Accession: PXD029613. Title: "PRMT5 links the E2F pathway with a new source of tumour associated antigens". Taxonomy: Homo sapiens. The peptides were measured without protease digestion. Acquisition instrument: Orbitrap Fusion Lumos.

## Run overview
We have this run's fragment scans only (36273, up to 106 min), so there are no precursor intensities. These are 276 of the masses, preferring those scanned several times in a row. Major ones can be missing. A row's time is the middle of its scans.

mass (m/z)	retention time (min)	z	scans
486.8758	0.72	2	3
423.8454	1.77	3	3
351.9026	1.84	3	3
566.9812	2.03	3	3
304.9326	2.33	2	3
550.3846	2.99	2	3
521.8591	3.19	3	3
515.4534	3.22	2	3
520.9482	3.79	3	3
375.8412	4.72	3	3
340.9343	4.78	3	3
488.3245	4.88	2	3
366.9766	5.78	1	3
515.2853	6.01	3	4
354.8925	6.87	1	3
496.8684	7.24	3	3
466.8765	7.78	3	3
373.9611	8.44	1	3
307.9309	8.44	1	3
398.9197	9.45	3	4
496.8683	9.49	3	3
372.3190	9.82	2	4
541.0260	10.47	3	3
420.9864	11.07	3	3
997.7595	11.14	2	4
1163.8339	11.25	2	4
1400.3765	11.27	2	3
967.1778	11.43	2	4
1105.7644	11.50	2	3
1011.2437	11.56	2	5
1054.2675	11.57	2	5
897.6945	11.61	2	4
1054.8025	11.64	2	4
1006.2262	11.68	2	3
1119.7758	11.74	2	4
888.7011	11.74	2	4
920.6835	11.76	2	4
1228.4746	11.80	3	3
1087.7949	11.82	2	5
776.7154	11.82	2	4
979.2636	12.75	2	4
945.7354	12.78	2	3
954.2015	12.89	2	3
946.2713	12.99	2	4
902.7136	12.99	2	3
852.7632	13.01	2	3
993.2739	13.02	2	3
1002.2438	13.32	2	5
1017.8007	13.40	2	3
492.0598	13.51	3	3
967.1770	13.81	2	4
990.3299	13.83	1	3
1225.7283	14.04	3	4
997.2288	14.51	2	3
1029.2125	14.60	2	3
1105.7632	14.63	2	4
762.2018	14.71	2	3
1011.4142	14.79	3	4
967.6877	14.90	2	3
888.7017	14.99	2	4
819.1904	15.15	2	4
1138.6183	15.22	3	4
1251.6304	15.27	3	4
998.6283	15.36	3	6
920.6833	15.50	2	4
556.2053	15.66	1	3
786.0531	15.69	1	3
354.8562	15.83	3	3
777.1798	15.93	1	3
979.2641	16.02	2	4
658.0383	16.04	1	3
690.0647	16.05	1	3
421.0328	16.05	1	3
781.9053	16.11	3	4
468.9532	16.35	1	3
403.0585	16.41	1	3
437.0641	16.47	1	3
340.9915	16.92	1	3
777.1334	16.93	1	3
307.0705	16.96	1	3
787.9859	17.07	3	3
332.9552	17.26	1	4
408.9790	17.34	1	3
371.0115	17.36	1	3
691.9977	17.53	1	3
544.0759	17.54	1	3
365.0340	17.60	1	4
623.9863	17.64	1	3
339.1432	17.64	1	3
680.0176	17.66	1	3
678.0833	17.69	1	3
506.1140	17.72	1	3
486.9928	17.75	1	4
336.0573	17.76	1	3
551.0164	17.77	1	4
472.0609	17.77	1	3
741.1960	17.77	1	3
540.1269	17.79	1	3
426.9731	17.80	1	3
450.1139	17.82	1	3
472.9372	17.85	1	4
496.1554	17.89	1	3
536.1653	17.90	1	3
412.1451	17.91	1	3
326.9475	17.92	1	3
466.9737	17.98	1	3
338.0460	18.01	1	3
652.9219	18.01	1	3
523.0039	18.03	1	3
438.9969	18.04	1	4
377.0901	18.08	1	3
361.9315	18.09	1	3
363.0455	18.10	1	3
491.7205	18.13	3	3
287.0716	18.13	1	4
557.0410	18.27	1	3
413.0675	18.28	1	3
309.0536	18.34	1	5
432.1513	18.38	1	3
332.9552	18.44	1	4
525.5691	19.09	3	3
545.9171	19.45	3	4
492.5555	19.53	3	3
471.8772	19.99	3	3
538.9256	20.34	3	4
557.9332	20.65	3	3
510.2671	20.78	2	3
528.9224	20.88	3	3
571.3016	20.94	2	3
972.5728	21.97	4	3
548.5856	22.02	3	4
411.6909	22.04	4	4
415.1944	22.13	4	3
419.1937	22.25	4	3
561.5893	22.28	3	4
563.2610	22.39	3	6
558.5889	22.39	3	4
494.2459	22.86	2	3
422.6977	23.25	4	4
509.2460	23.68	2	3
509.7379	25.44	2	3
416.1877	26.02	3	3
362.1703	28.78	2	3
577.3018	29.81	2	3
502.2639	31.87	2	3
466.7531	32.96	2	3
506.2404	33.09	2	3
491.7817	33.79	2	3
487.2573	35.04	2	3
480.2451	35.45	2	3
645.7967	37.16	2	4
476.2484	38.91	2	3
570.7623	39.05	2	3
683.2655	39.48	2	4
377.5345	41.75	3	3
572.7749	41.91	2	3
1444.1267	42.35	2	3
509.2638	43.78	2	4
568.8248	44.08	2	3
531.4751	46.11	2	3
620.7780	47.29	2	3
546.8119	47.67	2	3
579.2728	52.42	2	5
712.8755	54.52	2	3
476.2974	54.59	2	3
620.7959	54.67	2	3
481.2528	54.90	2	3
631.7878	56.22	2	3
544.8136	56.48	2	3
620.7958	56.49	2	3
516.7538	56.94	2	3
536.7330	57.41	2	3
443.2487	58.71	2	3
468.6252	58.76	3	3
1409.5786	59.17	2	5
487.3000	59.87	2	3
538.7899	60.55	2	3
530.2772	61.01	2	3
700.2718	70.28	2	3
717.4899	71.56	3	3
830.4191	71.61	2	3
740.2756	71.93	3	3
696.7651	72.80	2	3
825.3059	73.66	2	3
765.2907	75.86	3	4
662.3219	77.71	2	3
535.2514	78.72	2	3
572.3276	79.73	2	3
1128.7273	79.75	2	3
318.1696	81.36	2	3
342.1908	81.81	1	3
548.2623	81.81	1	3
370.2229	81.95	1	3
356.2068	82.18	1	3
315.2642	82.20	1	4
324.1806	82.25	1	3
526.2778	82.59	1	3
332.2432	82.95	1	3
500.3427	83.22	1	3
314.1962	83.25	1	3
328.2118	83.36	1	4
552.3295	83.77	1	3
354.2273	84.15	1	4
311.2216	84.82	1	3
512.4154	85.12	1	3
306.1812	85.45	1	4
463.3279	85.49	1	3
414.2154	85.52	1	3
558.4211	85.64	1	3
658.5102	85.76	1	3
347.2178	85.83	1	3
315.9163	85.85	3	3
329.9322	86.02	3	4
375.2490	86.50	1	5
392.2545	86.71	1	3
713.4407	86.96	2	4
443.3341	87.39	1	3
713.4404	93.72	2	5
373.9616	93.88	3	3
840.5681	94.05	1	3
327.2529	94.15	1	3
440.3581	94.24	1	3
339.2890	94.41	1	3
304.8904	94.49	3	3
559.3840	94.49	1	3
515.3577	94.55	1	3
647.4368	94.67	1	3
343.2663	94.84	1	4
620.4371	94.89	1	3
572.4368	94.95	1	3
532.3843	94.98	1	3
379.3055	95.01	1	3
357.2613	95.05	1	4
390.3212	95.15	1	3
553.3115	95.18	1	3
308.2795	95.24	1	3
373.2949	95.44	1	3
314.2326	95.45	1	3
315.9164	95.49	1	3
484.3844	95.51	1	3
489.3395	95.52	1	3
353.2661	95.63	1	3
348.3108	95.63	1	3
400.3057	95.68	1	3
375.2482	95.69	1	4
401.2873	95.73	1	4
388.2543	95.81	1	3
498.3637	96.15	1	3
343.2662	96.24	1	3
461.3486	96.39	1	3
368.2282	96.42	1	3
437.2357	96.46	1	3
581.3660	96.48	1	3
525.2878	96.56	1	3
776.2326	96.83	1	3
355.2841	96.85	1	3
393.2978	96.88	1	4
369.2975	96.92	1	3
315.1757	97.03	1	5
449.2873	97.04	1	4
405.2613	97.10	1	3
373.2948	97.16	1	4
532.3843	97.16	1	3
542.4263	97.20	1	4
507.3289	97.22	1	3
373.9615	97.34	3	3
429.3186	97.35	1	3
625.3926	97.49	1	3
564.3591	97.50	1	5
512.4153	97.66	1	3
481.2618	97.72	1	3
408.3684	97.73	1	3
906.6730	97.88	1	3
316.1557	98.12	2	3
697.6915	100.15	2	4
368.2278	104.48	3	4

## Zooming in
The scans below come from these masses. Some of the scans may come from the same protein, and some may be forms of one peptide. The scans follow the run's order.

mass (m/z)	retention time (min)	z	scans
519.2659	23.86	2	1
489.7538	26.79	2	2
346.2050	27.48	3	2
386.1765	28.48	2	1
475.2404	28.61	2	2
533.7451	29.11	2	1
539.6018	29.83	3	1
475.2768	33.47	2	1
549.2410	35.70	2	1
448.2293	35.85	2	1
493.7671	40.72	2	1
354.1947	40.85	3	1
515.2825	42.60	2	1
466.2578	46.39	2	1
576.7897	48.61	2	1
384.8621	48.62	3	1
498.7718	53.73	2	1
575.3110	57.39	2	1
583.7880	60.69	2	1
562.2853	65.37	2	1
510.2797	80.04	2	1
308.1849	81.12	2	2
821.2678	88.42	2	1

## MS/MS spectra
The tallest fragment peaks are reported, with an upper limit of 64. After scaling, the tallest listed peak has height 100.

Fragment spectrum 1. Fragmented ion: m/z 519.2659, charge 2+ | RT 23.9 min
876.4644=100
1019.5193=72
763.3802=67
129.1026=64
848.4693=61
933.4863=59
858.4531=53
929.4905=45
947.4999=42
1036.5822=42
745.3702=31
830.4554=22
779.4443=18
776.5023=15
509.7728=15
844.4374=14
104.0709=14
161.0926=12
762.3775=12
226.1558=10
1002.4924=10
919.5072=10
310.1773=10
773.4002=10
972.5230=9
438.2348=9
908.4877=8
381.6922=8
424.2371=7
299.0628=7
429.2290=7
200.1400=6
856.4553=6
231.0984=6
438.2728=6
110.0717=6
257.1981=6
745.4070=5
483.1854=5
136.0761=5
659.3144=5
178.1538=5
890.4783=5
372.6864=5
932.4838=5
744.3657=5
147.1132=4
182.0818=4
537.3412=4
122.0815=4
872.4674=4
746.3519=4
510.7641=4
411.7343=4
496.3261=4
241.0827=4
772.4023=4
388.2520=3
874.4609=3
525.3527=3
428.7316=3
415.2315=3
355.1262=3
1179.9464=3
Peaks accounted for:
- y1 +Y, 182.08
- y2 +K, 310.18
- y3 +K, 438.27
- y4 +V, 537.34
- y6 +NQ, 779.44
- y7 +E, 908.49
- b7, 856.46
- b7++, 428.73
- y7-H2O, 890.48
- b2-H2O, 241.08
- b3-H2O, 355.13
- b4-H2O, 483.19
- a2, 231.10
- immonium Y, 136.08
Peptide candidates:
1) EENQVKKY, probability 90%
Source protein: Structural maintenance of chromosomes protein 1A (SMC1A, Q14683)

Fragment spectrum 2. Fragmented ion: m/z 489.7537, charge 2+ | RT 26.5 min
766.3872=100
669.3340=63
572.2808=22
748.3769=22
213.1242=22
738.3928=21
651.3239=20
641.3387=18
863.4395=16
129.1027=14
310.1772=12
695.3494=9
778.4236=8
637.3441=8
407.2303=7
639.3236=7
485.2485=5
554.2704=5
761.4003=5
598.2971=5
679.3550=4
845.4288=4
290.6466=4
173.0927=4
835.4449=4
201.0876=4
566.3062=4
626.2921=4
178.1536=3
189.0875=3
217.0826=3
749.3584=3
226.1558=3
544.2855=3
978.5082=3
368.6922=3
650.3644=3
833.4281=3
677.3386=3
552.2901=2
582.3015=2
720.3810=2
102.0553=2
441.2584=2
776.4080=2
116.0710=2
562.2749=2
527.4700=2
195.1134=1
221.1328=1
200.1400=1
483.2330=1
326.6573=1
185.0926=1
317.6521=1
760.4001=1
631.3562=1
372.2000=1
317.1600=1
Peaks accounted for:
- y1 +P, 116.07
- y2 +P, 213.12
- y3 +P, 310.18
- y4 +P, 407.23
- y6 +RS, 650.36
- y7 +Q, 778.42
- b2 +AE, 201.09
- b4 +QR, 485.25
- b5 +S, 572.28
- b6 +P, 669.33
- b7 +P, 766.39
- b8 +P, 863.44
- y2-H2O, 195.11
- y7-NH3, 761.40
- b5-H2O, 554.27
- b6-H2O, 651.32
- b6-NH3++, 326.66
- b7-H2O, 748.38
- b7-NH3, 749.36
- b8-H2O, 845.43
- a2, 173.09
- a5, 544.29
- a6, 641.34
- a7, 738.39
- a8, 835.44
- precursor, 978.51
- int SP, 185.09
- int QRS, 372.20
- immonium E, 102.06
Peptide candidates:
1) AEQRSPPPP, probability 99%
Source protein: TMF-regulated nuclear protein 1 (TRNP1, Q6NT89)

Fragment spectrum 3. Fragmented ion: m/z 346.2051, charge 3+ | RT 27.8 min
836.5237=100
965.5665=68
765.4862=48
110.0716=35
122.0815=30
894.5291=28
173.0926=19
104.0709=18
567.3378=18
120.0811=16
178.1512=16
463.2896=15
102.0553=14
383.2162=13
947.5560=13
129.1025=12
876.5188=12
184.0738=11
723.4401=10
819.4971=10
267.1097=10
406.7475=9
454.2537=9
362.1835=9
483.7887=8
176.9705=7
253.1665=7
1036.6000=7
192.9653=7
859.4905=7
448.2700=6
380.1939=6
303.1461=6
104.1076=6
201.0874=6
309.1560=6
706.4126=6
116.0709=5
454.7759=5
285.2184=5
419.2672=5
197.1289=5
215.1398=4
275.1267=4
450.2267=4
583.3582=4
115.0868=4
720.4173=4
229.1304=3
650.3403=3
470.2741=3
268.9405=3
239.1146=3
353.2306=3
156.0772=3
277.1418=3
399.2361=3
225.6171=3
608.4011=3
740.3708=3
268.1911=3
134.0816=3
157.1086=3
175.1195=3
Peaks accounted for:
- y3 +HRA, 383.22
- y4 +A, 454.25
- y5 +L, 567.34
- y6 +R, 723.44
- y7 +L, 836.52
- y8 +E, 965.57
- b2 +AE, 201.09
- b4 +LR, 470.27
- b5 +L, 583.36
- b8 +AHR, 947.56
- y2-NH3, 229.13
- y6-NH3, 706.41
- y7-NH3, 819.50
- a2, 173.09
- precursor, 1036.60
- int ELR, 399.24
- immonium E, 102.06
- immonium H, 110.07
Peptide candidates:
1) AELRLAHRA, probability 99%
Source protein: TMF-regulated nuclear protein 1 (TRNP1, Q6NT89)

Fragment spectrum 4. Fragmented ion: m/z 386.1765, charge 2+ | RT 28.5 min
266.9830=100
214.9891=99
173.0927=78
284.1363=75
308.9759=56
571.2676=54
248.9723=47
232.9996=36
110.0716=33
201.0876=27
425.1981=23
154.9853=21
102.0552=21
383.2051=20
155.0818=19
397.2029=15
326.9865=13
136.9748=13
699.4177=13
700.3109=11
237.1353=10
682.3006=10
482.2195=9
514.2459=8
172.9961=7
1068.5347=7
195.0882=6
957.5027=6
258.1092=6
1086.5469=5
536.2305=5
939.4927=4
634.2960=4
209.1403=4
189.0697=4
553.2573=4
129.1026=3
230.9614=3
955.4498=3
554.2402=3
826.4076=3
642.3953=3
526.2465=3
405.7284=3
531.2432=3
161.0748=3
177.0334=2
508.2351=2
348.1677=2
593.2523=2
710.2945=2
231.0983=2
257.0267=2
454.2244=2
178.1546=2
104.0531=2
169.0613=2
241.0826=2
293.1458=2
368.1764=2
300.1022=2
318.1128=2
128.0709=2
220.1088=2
Peaks accounted for:
- y3 +HGA, 284.14
- y4 +V, 383.21
- y5 +M, 514.25
- y6 +G, 571.27
- y7 +E, 700.31
- b2 +AE, 201.09
- b3 +G, 258.11
- b7, 682.30
- a2, 173.09
- int EGM-H2O, 300.10
- int EGM, 318.11
- int MVH, 368.18
- int GMVH, 425.20
- immonium E, 102.06
- immonium M, 104.05
- immonium H, 110.07
Peptide candidates:
1) AEGMVHGA, probability 99%
Source protein: Laminin subunit beta-2 (LAMB2, P55268)

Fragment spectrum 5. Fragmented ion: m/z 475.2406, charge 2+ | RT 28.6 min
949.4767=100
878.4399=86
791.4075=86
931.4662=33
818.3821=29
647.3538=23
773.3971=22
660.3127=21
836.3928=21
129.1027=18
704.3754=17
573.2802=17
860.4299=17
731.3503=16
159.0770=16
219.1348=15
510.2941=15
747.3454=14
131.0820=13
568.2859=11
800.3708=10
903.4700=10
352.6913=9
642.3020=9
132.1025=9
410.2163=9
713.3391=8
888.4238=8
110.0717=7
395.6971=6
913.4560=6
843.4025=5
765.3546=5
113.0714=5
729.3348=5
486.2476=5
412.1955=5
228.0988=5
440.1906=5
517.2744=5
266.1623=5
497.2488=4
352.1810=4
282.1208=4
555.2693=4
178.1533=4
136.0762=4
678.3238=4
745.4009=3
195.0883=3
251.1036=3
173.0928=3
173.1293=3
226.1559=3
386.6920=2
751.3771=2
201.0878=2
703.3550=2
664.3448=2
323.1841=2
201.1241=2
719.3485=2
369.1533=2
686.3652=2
Peaks accounted for:
- y1 +L, 132.10
- y2 +S, 219.13
- y4 +KY, 510.29
- y5 +H, 647.35
- y6 +G, 704.38
- y6++, 352.69
- y7 +S, 791.41
- y8 +S, 878.44
- b2 +AS, 159.08
- b5 +SGH, 440.19
- b6 +K, 568.29
- b7 +Y, 731.35
- b8 +S, 818.38
- y2-H2O, 201.12
- y6-H2O, 686.37
- y7-H2O, 773.40
- y8-H2O, 860.43
- b3-H2O, 228.10
- b7-H2O, 713.34
- b8-H2O, 800.37
- a2, 131.08
- a5, 412.20
- a7, 703.36
- precursor, 949.48
- int GH, 195.09
- int YS, 251.10
- int HK, 266.16
- int SGH, 282.12
- int GHK, 323.18
- int SSGH, 369.15
- int SGHK, 410.22
- int GHKY, 486.25
- immonium H, 110.07
- immonium Y, 136.08
Peptide candidates:
1) ASSGHKYSL, probability 99%
Source protein: Protein pelota homolog (PELO, Q9BRX2)

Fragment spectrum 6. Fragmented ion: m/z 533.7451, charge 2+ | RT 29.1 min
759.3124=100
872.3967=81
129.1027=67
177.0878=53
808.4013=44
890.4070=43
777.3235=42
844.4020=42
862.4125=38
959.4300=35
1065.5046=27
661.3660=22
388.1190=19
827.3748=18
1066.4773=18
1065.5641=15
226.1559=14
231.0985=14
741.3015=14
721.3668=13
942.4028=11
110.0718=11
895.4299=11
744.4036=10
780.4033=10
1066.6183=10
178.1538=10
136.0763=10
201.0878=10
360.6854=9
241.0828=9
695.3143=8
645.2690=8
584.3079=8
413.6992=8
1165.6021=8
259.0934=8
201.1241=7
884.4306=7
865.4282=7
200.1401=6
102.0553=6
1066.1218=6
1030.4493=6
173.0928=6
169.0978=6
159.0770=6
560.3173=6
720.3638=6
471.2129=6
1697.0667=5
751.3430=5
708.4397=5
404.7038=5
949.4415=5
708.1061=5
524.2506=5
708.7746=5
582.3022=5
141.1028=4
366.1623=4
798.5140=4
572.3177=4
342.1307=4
Peaks accounted for:
- y2 +SA, 177.09
- y5 +RNI, 560.32
- y6 +T, 661.37
- y7 +M(ox), 808.40
- y7++, 404.70
- b2 +EE, 259.09
- b6, 777.32
- b7 +I, 890.41
- y2-H2O, 159.08
- y7-CH4SO, 744.40
- b2-H2O, 241.08
- b3-CH4SO, 342.13
- b3-H2O, 388.12
- b5-H2O, 645.27
- b6-H2O, 759.31
- b7-H2O, 872.40
- b8-H2O, 959.43
- a1, 102.06
- a2, 231.10
- a7, 862.41
- int IS, 201.12
Peptide candidates:
1) EEM(ox)TRNISA, probability 99%
Source protein: 55 kDa erythrocyte membrane protein (MPP1, Q00013)

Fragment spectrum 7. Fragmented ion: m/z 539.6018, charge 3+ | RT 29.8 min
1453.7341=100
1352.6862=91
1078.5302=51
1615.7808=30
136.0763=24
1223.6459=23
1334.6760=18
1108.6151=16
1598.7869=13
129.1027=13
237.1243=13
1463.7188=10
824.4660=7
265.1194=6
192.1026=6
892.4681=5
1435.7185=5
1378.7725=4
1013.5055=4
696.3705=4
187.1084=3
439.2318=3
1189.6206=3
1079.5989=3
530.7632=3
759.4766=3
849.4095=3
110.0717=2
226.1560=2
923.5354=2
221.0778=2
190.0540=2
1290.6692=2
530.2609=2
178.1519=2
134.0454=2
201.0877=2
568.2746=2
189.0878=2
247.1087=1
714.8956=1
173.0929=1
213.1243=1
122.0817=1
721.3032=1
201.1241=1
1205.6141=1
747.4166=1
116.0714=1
Peaks accounted for:
- y3 +TRY, 439.23
- y4 +E, 568.27
- y5 +K, 696.37
- y6 +K, 824.47
- y7 +V, 923.54
- y9 +GQ, 1108.62
- y10 +D, 1223.65
- y11 +E, 1352.69
- y12 +T, 1453.73
- b2 +YT, 265.12
- b12, 1435.72
- y11-H2O, 1334.68
- b2-H2O, 247.11
- a2, 237.12
- immonium Y, 136.08
Peptide candidates:
1) YTEDGQVKKETRY, probability 99%
Source protein: Transmembrane protein 43 (TMEM43, Q9BTV4)

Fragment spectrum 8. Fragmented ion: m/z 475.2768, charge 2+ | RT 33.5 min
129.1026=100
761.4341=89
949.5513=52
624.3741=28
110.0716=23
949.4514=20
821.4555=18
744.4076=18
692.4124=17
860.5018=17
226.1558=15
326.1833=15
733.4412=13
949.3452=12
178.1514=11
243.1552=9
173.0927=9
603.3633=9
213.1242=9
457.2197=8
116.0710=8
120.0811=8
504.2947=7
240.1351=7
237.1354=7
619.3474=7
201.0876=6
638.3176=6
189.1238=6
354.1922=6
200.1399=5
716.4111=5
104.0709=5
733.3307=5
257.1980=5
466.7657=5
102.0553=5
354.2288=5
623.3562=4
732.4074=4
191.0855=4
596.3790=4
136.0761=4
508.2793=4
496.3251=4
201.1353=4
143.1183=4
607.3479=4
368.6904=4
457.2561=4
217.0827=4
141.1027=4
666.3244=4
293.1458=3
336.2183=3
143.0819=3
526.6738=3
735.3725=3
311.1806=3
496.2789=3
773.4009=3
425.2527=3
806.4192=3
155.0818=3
Peaks accounted for:
- y2 +VA, 189.12
- y3 +H, 326.18
- y4 +V, 425.25
- y7 +GPL, 692.41
- y8 +E, 821.46
- b6, 624.37
- b7 +H, 761.43
- b8 +V, 860.50
- b2-H2O, 240.14
- b5-NH3, 508.28
- b6-NH3, 607.35
- b7-NH3, 744.41
- a6, 596.38
- a7, 733.44
- precursor-NH3++, 466.77
- precursor, 949.55
- immonium E, 102.06
- immonium H, 110.07
Peptide candidates:
1) KEGPLVHVA, probability 99%
Source protein: H(+)/Cl(-) exchange transporter 3 (CLCN3, P51790) (or a close relative)

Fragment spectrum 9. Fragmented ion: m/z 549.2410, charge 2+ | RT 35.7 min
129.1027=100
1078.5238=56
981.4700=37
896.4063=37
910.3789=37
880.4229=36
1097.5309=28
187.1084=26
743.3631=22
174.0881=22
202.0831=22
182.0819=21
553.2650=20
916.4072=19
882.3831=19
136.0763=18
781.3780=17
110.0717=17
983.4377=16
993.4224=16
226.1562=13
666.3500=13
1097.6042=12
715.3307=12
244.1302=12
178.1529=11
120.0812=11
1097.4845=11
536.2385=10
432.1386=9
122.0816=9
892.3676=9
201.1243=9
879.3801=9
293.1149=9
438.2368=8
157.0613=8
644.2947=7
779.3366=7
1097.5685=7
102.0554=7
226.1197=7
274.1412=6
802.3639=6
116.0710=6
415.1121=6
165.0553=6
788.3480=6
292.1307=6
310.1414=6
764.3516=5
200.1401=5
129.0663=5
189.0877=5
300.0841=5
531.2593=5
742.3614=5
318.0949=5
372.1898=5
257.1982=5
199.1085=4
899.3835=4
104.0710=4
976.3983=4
Peaks accounted for:
- y1 +Y, 182.08
- y2 +Q, 310.14
- y3 +K, 438.24
- y4 +D, 553.27
- y5 +I, 666.35
- y6 +D, 781.38
- y7 +D, 896.41
- y8 +S, 983.44
- b2 +NS, 202.08
- b4 +DD, 432.14
- b7 +IDK, 788.35
- b8 +Q, 916.41
- y2-H2O, 292.13
- y2-NH3, 293.11
- y4-NH3, 536.24
- y6-NH3, 764.35
- y7-NH3, 879.38
- b3-NH3, 300.08
- b4-NH3, 415.11
- b8-NH3, 899.38
- a2, 174.09
- precursor, 1097.48
- int SDD, 318.09
- int DKQ, 372.19
- immonium Y, 136.08
Peptide candidates:
1) NSDDIDKQY, probability 99%
Source protein: Kelch-like protein 11 (KLHL11, Q9NVR0)

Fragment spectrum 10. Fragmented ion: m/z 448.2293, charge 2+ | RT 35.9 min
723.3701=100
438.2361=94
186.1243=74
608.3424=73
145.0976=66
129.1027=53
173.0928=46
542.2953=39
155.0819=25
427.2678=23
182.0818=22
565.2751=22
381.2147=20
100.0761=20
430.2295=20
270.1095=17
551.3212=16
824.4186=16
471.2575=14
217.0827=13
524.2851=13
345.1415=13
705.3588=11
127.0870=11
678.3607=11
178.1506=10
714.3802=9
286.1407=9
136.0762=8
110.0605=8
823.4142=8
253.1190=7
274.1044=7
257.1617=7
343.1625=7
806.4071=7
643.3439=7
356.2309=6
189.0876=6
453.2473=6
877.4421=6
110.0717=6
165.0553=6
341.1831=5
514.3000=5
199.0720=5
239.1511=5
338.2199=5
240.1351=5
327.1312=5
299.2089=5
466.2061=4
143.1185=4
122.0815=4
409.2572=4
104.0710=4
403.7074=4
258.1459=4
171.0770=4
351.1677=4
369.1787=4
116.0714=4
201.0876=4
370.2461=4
Peaks accounted for:
- y1 +Y, 182.08
- y2 +A, 253.12
- y3 +K, 381.21
- y4 +G, 438.24
- y5 +I, 551.32
- y6 +G, 608.34
- y7 +D, 723.37
- y8 +T, 824.42
- b2 +AT, 173.09
- b4 +DG, 345.14
- b7 +IGK, 643.34
- b8 +A, 714.38
- y7-H2O, 705.36
- y8-H2O, 806.41
- y8-H2O++, 403.71
- b2-H2O, 155.08
- b3-H2O, 270.11
- b4-H2O, 327.13
- a2, 145.10
- int GK, 186.12
- int TD-CO, 189.09
- int TD-H2O, 199.07
- int TD, 217.08
- int GKA, 257.16
- int TDG, 274.10
- int DGI, 286.14
- int IGK, 299.21
- int DGIG, 343.16
- int GIGK, 356.23
- int IGKA, 370.25
- immonium Y, 136.08
Peptide candidates:
1) ATDGIGKAY, probability 99%
Source protein: Inactive hydroxysteroid dehydrogenase-like protein 1 (HSDL1, Q3SXM5)

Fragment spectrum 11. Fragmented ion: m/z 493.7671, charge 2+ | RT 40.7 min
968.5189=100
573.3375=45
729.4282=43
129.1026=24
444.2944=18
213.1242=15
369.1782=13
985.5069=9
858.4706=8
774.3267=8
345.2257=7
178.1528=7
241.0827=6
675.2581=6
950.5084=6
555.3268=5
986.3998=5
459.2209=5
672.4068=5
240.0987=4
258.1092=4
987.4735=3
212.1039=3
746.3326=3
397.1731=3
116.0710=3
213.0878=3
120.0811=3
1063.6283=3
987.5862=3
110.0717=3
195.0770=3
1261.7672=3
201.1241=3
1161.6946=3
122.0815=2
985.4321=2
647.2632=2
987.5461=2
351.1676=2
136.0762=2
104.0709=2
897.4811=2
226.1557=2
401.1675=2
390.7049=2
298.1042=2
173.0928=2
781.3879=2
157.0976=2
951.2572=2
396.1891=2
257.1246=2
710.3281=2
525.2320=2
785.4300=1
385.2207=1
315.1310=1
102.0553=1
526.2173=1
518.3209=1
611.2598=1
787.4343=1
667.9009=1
Peaks accounted for:
- y3 +RVA, 345.23
- y4 +V, 444.29
- y5 +E, 573.34
- y6 +V, 672.41
- y7 +G, 729.43
- y8 +E, 858.47
- b2 +QE, 258.11
- b3 +G, 315.13
- b8, 897.48
- y5-H2O, 555.33
- b2-H2O, 240.10
- b2-NH3, 241.08
- b3-NH3, 298.10
- b4-H2O, 396.19
- b4-NH3, 397.17
- b5-H2O, 525.23
- b5-NH3, 526.22
- b7-NH3, 781.39
- b7-H2O++, 390.70
- int EVR, 385.22
- immonium E, 102.06
Peptide candidates:
1) QEGVEVRVA, probability 99%
Source protein: UDP-glucuronic acid decarboxylase 1 (UXS1, Q8NBZ7)

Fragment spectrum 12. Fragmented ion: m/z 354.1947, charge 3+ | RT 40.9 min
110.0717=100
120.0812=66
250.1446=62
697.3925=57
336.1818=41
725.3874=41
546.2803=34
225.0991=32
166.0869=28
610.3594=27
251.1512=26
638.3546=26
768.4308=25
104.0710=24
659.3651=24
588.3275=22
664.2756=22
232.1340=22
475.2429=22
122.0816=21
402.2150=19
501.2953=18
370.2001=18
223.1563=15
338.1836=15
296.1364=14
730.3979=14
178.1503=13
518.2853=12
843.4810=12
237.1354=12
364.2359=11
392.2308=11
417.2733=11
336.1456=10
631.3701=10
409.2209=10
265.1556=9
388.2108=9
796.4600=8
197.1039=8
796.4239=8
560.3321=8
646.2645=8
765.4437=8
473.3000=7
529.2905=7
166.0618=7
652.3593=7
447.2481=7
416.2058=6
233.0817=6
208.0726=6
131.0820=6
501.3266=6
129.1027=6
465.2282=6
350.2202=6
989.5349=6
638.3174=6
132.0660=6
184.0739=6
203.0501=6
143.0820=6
Peaks accounted for:
- y1 +F, 166.09
- y2 +V, 265.16
- y3 +H, 402.22
- y5 +HI, 652.36
- y6 +L, 765.44
- y8 +SH, 989.53
- b3 +ASH, 296.14
- b4 +L, 409.22
- b5 +H, 546.28
- b6 +I, 659.37
- b7 +H, 796.42
- a2, 131.08
- a5, 518.29
- a6, 631.37
- a7, 768.43
- int SHL, 338.18
- int IHV, 350.22
- int LHI, 364.24
- int HLH, 388.21
- int SHLH, 475.24
- int HLHI, 501.30
- immonium H, 110.07
- immonium F, 120.08
Peptide candidates:
1) ASHLHIHVF, probability 99%
Source protein: Choline/ethanolaminephosphotransferase 1 (CEPT1, Q9Y6K0)

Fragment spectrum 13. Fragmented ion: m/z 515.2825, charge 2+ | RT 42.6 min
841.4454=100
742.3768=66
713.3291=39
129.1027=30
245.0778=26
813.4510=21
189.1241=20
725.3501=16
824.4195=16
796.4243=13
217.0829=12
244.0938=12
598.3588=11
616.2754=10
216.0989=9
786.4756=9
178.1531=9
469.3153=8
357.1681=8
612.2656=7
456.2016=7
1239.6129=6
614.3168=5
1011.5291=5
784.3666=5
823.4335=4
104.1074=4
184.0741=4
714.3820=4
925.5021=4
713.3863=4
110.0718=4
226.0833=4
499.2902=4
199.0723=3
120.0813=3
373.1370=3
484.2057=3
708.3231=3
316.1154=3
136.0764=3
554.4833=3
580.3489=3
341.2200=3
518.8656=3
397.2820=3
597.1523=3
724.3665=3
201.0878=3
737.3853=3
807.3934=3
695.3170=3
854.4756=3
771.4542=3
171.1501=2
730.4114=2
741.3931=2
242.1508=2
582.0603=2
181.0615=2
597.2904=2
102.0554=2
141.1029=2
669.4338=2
Peaks accounted for:
- y2 +VA, 189.12
- y7, 786.48
- b2 +NE, 244.09
- b3 +E, 373.14
- b5 +KL, 614.32
- b6 +Q, 742.38
- b7 +V, 841.45
- b2-H2O, 226.08
- b4-NH3, 484.21
- b5-NH3, 597.29
- b6-H2O, 724.37
- b6-NH3, 725.35
- b7-H2O, 823.43
- b7-NH3, 824.42
- a2, 216.10
- a6, 714.38
- a7, 813.45
- int LQ, 242.15
- int LQV, 341.22
- int KLQV, 469.32
- int EKLQ, 499.29
- immonium E, 102.06
Peptide candidates:
1) NEEKLQVVA, probability 99%
Source protein: Inactive hydroxysteroid dehydrogenase-like protein 1 (HSDL1, Q3SXM5)
Apparently also in the isolation window: DEAPPEHSF (2+), giving b2 245.08, b3 316.12, y5 616.28, y6 713.33, y7 784.37

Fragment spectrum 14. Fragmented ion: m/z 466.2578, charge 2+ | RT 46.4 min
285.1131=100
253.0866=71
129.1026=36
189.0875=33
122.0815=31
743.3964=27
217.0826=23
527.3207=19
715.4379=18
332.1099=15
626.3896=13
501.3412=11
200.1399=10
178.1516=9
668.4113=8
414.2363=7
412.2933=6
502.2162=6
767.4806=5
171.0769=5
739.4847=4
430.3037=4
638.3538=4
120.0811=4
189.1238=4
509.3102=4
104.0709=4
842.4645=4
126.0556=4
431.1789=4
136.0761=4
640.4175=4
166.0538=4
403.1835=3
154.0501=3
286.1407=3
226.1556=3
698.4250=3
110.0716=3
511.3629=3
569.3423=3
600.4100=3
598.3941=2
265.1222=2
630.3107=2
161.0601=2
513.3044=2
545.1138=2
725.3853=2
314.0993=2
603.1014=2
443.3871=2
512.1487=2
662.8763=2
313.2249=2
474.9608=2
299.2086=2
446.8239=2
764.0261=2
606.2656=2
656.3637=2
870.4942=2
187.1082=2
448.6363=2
Peaks accounted for:
- y2 +VA, 189.12
- y4 +KI, 430.30
- y5 +A, 501.34
- y6 +V, 600.41
- y7 +D, 715.44
- b2 +SE, 217.08
- b3 +D, 332.11
- b4 +V, 431.18
- b5 +A, 502.22
- b6 +K, 630.31
- b7 +I, 743.40
- b8 +V, 842.46
- y4-H2O, 412.29
- b3-H2O, 314.10
- b7-H2O, 725.39
- a2, 189.09
- a4, 403.18
- int DVA, 286.14
- int VAK, 299.21
- int AKI, 313.22
- int DVAK, 414.24
Peptide candidates:
1) SEDVAKIVA, probability 99%
Source protein: MKI67 FHA domain-interacting nucleolar phosphoprotein (NIFK, Q9BYG3)

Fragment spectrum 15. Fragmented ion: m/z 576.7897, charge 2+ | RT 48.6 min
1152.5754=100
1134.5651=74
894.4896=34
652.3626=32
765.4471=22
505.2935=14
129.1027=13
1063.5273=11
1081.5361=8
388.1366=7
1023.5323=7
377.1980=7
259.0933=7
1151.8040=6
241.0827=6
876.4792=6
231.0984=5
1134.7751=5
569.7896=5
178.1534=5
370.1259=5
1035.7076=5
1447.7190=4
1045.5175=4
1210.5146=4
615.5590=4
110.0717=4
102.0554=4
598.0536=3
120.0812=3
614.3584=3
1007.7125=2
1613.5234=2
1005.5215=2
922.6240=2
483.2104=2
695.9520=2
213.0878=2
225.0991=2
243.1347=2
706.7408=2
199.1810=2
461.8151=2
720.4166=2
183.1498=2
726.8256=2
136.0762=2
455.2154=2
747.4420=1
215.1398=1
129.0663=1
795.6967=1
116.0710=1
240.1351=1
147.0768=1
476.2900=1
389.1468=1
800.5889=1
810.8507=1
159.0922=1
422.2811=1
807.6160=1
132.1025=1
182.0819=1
Peaks accounted for:
- y3 +MRA, 377.20
- y4 +K, 505.29
- y5 +F, 652.36
- y6 +L, 765.45
- y7 +E, 894.49
- y8 +E, 1023.53
- b2 +EE, 259.09
- b3 +E, 388.14
- b8, 1063.53
- y7-H2O, 876.48
- y8-H2O, 1005.52
- b2-H2O, 241.08
- b3-H2O, 370.13
- b4-H2O, 483.21
- b8-H2O, 1045.52
- a1, 102.06
- a2, 231.10
- precursor, 1152.58
- immonium F, 120.08
Peptide candidates:
1) EEELFKMRA, probability 99%
Source protein: Ran-specific GTPase-activating protein (RANBP1, P43487)

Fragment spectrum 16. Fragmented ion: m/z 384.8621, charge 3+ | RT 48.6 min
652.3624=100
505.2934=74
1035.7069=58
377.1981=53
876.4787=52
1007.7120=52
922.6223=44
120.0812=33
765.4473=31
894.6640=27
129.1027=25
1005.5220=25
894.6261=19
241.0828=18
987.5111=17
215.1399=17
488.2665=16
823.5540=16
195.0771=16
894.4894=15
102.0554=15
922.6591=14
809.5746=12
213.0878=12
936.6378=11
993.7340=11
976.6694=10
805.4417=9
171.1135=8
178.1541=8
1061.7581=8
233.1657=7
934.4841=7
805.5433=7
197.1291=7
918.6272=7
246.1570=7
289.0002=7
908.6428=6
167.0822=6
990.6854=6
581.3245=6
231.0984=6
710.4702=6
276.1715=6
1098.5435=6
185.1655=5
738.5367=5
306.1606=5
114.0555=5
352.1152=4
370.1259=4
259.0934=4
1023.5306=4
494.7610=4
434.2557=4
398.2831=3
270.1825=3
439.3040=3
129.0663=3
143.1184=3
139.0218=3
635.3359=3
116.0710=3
The same neutral mass as scan 15, at another charge and at about the same time. Recurring here: that scan's b2, y3, y4, y5, y6, y7 and y8.
Peaks accounted for:
- y2 +RA, 246.16
- y3 +M, 377.20
- y4 +K, 505.29
- y5 +F, 652.36
- y6 +L, 765.45
- y7 +E, 894.49
- y8 +E, 1023.53
- b2 +EE, 259.09
- y4-NH3, 488.27
- y5-NH3, 635.34
- y7-H2O, 876.48
- y8-H2O, 1005.52
- b2-H2O, 241.08
- b3-H2O, 370.13
- a1, 102.06
- a2, 231.10
- int FK, 276.17
- immonium F, 120.08
Peptide candidates:
1) EEELFKMRA, probability 99%
Source protein: Ran-specific GTPase-activating protein (RANBP1, P43487)

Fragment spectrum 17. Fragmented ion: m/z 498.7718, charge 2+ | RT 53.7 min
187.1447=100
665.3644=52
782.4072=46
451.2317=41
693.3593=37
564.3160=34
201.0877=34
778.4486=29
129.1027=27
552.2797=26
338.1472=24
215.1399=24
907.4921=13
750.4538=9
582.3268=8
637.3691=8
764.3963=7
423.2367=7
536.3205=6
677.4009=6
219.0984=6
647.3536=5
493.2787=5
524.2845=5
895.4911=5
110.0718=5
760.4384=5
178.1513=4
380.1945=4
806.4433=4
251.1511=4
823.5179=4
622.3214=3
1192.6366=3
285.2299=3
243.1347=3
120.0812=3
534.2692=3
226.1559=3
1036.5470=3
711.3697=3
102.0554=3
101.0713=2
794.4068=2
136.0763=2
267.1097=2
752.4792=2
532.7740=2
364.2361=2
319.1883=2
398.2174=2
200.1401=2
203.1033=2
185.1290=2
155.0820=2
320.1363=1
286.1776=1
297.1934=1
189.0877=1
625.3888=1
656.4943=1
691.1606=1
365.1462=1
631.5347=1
Peaks accounted for:
- y2 +EA, 219.10
- y5 +HII, 582.33
- y6 +E, 711.37
- y7 +A, 782.41
- y8 +L, 895.49
- b2 +TL, 215.14
- b3 +A, 286.18
- b5 +EH, 552.28
- b6 +I, 665.36
- b7 +I, 778.45
- b8 +E, 907.49
- y2-H2O, 201.09
- y5-H2O, 564.32
- y6-H2O, 693.36
- y7-H2O, 764.40
- b5-H2O, 534.27
- b6-H2O, 647.35
- b7-H2O, 760.44
- a2, 187.14
- a5, 524.28
- a6, 637.37
- a7, 750.45
- int LA, 185.13
- int IE, 243.13
- int HI, 251.15
- int EH, 267.11
- int AEH-H2O, 320.14
- int AEH, 338.15
- int HII, 364.24
- int EHI, 380.19
- int LAEH, 451.23
- int EHII, 493.28
- immonium E, 102.06
- immonium H, 110.07
Peptide candidates:
1) TLAEHIIEA, probability 99%
Source protein: Calmodulin-binding transcription activator 1 (CAMTA1, Q9Y6Y1)

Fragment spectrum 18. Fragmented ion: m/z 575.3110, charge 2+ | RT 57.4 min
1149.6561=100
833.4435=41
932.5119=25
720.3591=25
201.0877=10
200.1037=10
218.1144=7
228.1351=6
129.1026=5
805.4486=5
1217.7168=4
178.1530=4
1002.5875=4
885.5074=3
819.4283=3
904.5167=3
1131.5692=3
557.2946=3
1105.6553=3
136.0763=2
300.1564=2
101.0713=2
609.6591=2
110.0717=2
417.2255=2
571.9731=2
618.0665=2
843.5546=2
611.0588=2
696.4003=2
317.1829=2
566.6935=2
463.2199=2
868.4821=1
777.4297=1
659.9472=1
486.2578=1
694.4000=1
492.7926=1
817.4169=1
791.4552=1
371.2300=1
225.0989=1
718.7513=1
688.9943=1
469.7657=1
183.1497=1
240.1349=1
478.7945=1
Peaks accounted for:
- y2 +QA, 218.11
- y3 +V, 317.18
- b3 +KEI, 371.23
- b4 +D, 486.26
- b5 +A, 557.29
- b6 +Y, 720.36
- b7 +I, 833.44
- b7++, 417.23
- b8 +V, 932.51
- y2-H2O, 200.10
- y2-NH3, 201.09
- y3-NH3, 300.16
- b2-H2O, 240.13
- a7, 805.45
- a8, 904.52
- int IDAY, 463.22
- immonium Q, 101.07
- immonium Y, 136.08
Peptide candidates:
1) KEIDAYIVQA, probability 99%
Source protein: Receptor expression-enhancing protein 4 (REEP4, Q9H6H4)

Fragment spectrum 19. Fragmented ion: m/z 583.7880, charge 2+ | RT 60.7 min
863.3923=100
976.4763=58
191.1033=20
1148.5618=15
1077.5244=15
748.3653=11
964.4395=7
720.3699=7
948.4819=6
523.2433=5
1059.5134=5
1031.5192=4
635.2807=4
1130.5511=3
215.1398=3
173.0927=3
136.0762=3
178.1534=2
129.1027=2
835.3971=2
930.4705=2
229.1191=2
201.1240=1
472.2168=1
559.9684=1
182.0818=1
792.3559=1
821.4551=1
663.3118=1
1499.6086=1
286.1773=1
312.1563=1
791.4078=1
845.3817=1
Peaks accounted for:
- y2 +TA, 191.10
- b4, 472.22
- b5 +Y, 635.28
- b6 +L, 748.37
- b7 +D, 863.39
- b8 +L, 976.48
- b9 +T, 1077.52
- y3-H2O, 286.18
- y8-H2O, 948.48
- b7-H2O, 845.38
- b9-H2O, 1059.51
- a2, 173.09
- a6, 720.37
- a7, 835.40
- int LD-CO, 201.12
- int LT, 215.14
- int LD, 229.12
- immonium Y, 136.08
Peptide candidates:
1) AERDYLDLTA, probability 99%
Source protein: UDP-glucose:glycoprotein glucosyltransferase 1 (UGGT1, Q9NYU2)

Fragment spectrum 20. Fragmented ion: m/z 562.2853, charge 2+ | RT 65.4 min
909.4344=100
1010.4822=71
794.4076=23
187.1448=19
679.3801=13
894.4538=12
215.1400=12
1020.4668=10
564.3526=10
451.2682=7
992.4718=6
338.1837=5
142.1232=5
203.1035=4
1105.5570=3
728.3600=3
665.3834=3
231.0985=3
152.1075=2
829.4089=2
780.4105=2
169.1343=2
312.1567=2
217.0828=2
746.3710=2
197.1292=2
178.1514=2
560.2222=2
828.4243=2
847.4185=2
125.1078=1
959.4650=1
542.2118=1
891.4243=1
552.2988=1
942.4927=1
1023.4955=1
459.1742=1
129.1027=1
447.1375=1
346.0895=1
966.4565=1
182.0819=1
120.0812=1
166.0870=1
Peaks accounted for:
- y1 +Y, 182.08
- y2 +R, 338.18
- y3 +L, 451.27
- y4 +L, 564.35
- y5 +D, 679.38
- y6 +D, 794.41
- y7 +D, 909.43
- y8 +T, 1010.48
- b2 +LT, 215.14
- b5 +DDD, 560.22
- b8 +LLR, 942.49
- y7-H2O, 891.42
- y8-H2O, 992.47
- b2-H2O, 197.13
- b3-H2O, 312.16
- b5-H2O, 542.21
- a2, 187.14
- int TD, 217.08
- int DDD, 346.09
- int TDDD, 447.14
- int DDDL, 459.17
Peptide candidates:
1) LTDDDLLRY, probability 99%
Source protein: 1,4-alpha-glucan-branching enzyme (GBE1, Q04446)
Apparently also in the isolation window: TENDIRVMF (2+), giving y1 166.09, b2 231.10, y4 552.30, y5 665.38, y6 780.41, b7 828.42, y7 894.45, b8 959.47, y8 1023.50

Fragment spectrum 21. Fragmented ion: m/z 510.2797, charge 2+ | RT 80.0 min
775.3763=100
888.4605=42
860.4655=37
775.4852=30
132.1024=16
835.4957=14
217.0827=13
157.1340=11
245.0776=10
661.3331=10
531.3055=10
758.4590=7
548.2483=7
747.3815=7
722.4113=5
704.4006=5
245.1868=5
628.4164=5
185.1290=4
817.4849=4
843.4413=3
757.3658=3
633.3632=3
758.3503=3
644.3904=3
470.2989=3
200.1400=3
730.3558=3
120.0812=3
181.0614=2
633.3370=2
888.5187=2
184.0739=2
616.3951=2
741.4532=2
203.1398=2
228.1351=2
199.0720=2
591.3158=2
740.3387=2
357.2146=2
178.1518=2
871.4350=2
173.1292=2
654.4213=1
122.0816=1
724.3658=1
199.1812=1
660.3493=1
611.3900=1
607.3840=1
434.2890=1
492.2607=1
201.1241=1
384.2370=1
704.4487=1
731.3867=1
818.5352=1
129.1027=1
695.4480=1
Peaks accounted for:
- y1 +L, 132.10
- y2 +I, 245.19
- y5 +RIN, 628.42
- y6 +F, 775.49
- b2 +DE, 245.08
- b4 +FR, 548.25
- b5 +I, 661.33
- b6 +N, 775.38
- b7 +I, 888.46
- y5-NH3, 611.39
- y6-NH3, 758.46
- b6-H2O, 757.37
- b6-NH3, 758.35
- b7-NH3, 871.44
- a2, 217.08
- a5, 633.34
- a6, 747.38
- a7, 860.47
- int IN-CO, 200.14
- int IN, 228.14
- int RIN, 384.24
- int FRIN, 531.31
- immonium F, 120.08
Peptide candidates:
1) DEFRINIL, probability 99%
Source protein: Uncharacterized protein C19orf44 (C19orf44, Q9H6X5)
Apparently also in the isolation window: ALLDKLYAL (2+), giving b2 185.13, y2 203.14, y5 607.38, b6 654.42, y6 722.41, b7 817.48, y7 835.50, b8 888.52

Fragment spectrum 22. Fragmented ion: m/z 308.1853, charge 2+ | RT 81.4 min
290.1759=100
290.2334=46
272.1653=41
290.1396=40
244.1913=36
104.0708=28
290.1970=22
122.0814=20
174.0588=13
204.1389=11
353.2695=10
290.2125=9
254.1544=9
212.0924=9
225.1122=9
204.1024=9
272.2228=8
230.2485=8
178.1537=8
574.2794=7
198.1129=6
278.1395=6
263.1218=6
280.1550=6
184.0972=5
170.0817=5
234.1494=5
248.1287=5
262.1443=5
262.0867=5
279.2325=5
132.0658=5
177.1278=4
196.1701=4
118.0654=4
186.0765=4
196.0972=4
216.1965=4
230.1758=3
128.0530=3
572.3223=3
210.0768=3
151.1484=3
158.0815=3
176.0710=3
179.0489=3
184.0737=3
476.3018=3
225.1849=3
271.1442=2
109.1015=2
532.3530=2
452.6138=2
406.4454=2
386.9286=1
Peaks accounted for: nothing assigned
Peptide candidates: no peptide assigned

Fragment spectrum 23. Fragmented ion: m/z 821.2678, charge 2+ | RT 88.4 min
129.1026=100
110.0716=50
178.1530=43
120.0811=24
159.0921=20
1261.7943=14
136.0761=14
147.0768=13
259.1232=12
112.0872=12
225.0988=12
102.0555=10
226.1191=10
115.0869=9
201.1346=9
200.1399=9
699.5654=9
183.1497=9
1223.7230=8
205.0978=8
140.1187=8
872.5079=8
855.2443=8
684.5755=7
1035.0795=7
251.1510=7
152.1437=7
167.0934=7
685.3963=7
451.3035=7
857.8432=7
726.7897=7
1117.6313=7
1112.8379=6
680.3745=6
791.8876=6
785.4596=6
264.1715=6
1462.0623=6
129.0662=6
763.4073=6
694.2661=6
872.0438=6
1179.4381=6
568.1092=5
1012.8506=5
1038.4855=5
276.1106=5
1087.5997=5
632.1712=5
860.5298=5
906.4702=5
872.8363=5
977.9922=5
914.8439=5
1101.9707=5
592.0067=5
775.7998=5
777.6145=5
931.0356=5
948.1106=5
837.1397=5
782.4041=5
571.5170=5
Peaks accounted for: nothing assigned
Peptide candidates: no peptide assigned

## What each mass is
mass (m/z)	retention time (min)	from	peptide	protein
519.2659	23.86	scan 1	EENQVKKY	SMC1A
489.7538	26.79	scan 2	AEQRSPPPP	TRNP1
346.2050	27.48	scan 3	AELRLAHRA	TRNP1
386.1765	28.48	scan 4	AEGMVHGA	LAMB2
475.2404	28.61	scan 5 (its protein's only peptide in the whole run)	ASSGHKYSL	PELO (rests on one peptide)
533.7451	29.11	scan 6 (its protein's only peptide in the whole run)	EEM(ox)TRNISA	MPP1 (rests on one peptide)
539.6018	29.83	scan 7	YTEDGQVKKETRY	TMEM43
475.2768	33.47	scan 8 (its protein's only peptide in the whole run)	KEGPLVHVA	CLCN3 (or a close relative) (rests on one peptide)
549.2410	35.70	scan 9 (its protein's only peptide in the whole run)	NSDDIDKQY	KLHL11 (rests on one peptide)
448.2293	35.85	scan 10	ATDGIGKAY	HSDL1
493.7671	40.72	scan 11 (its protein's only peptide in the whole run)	QEGVEVRVA	UXS1 (rests on one peptide)
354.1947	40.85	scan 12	ASHLHIHVF	CEPT1
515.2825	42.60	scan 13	NEEKLQVVA	HSDL1
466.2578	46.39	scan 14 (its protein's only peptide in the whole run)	SEDVAKIVA	NIFK (rests on one peptide)
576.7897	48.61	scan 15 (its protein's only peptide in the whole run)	EEELFKMRA	RANBP1 (rests on one peptide)
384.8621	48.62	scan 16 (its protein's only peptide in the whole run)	EEELFKMRA	RANBP1 (rests on one peptide)
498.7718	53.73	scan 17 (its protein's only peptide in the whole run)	TLAEHIIEA	CAMTA1 (rests on one peptide)
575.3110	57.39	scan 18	KEIDAYIVQA	REEP4
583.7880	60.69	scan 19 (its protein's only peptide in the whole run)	AERDYLDLTA	UGGT1 (rests on one peptide)
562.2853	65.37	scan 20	LTDDDLLRY	GBE1
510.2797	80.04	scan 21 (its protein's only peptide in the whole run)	DEFRINIL	C19orf44 (rests on one peptide)
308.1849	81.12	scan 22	unknown	-
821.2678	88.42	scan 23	unknown	-

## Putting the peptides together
- Scans 2 and 3: 2 peptides of TMF-regulated nuclear protein 1 (TRNP1, Q6NT89). These scans cover residues 18-26 and 137-145 of its 227 residues.
- Scans 10 and 13: 2 peptides of Inactive hydroxysteroid dehydrogenase-like protein 1 (HSDL1, Q3SXM5). These scans cover residues 75-83 and 100-108 of its 330 residues.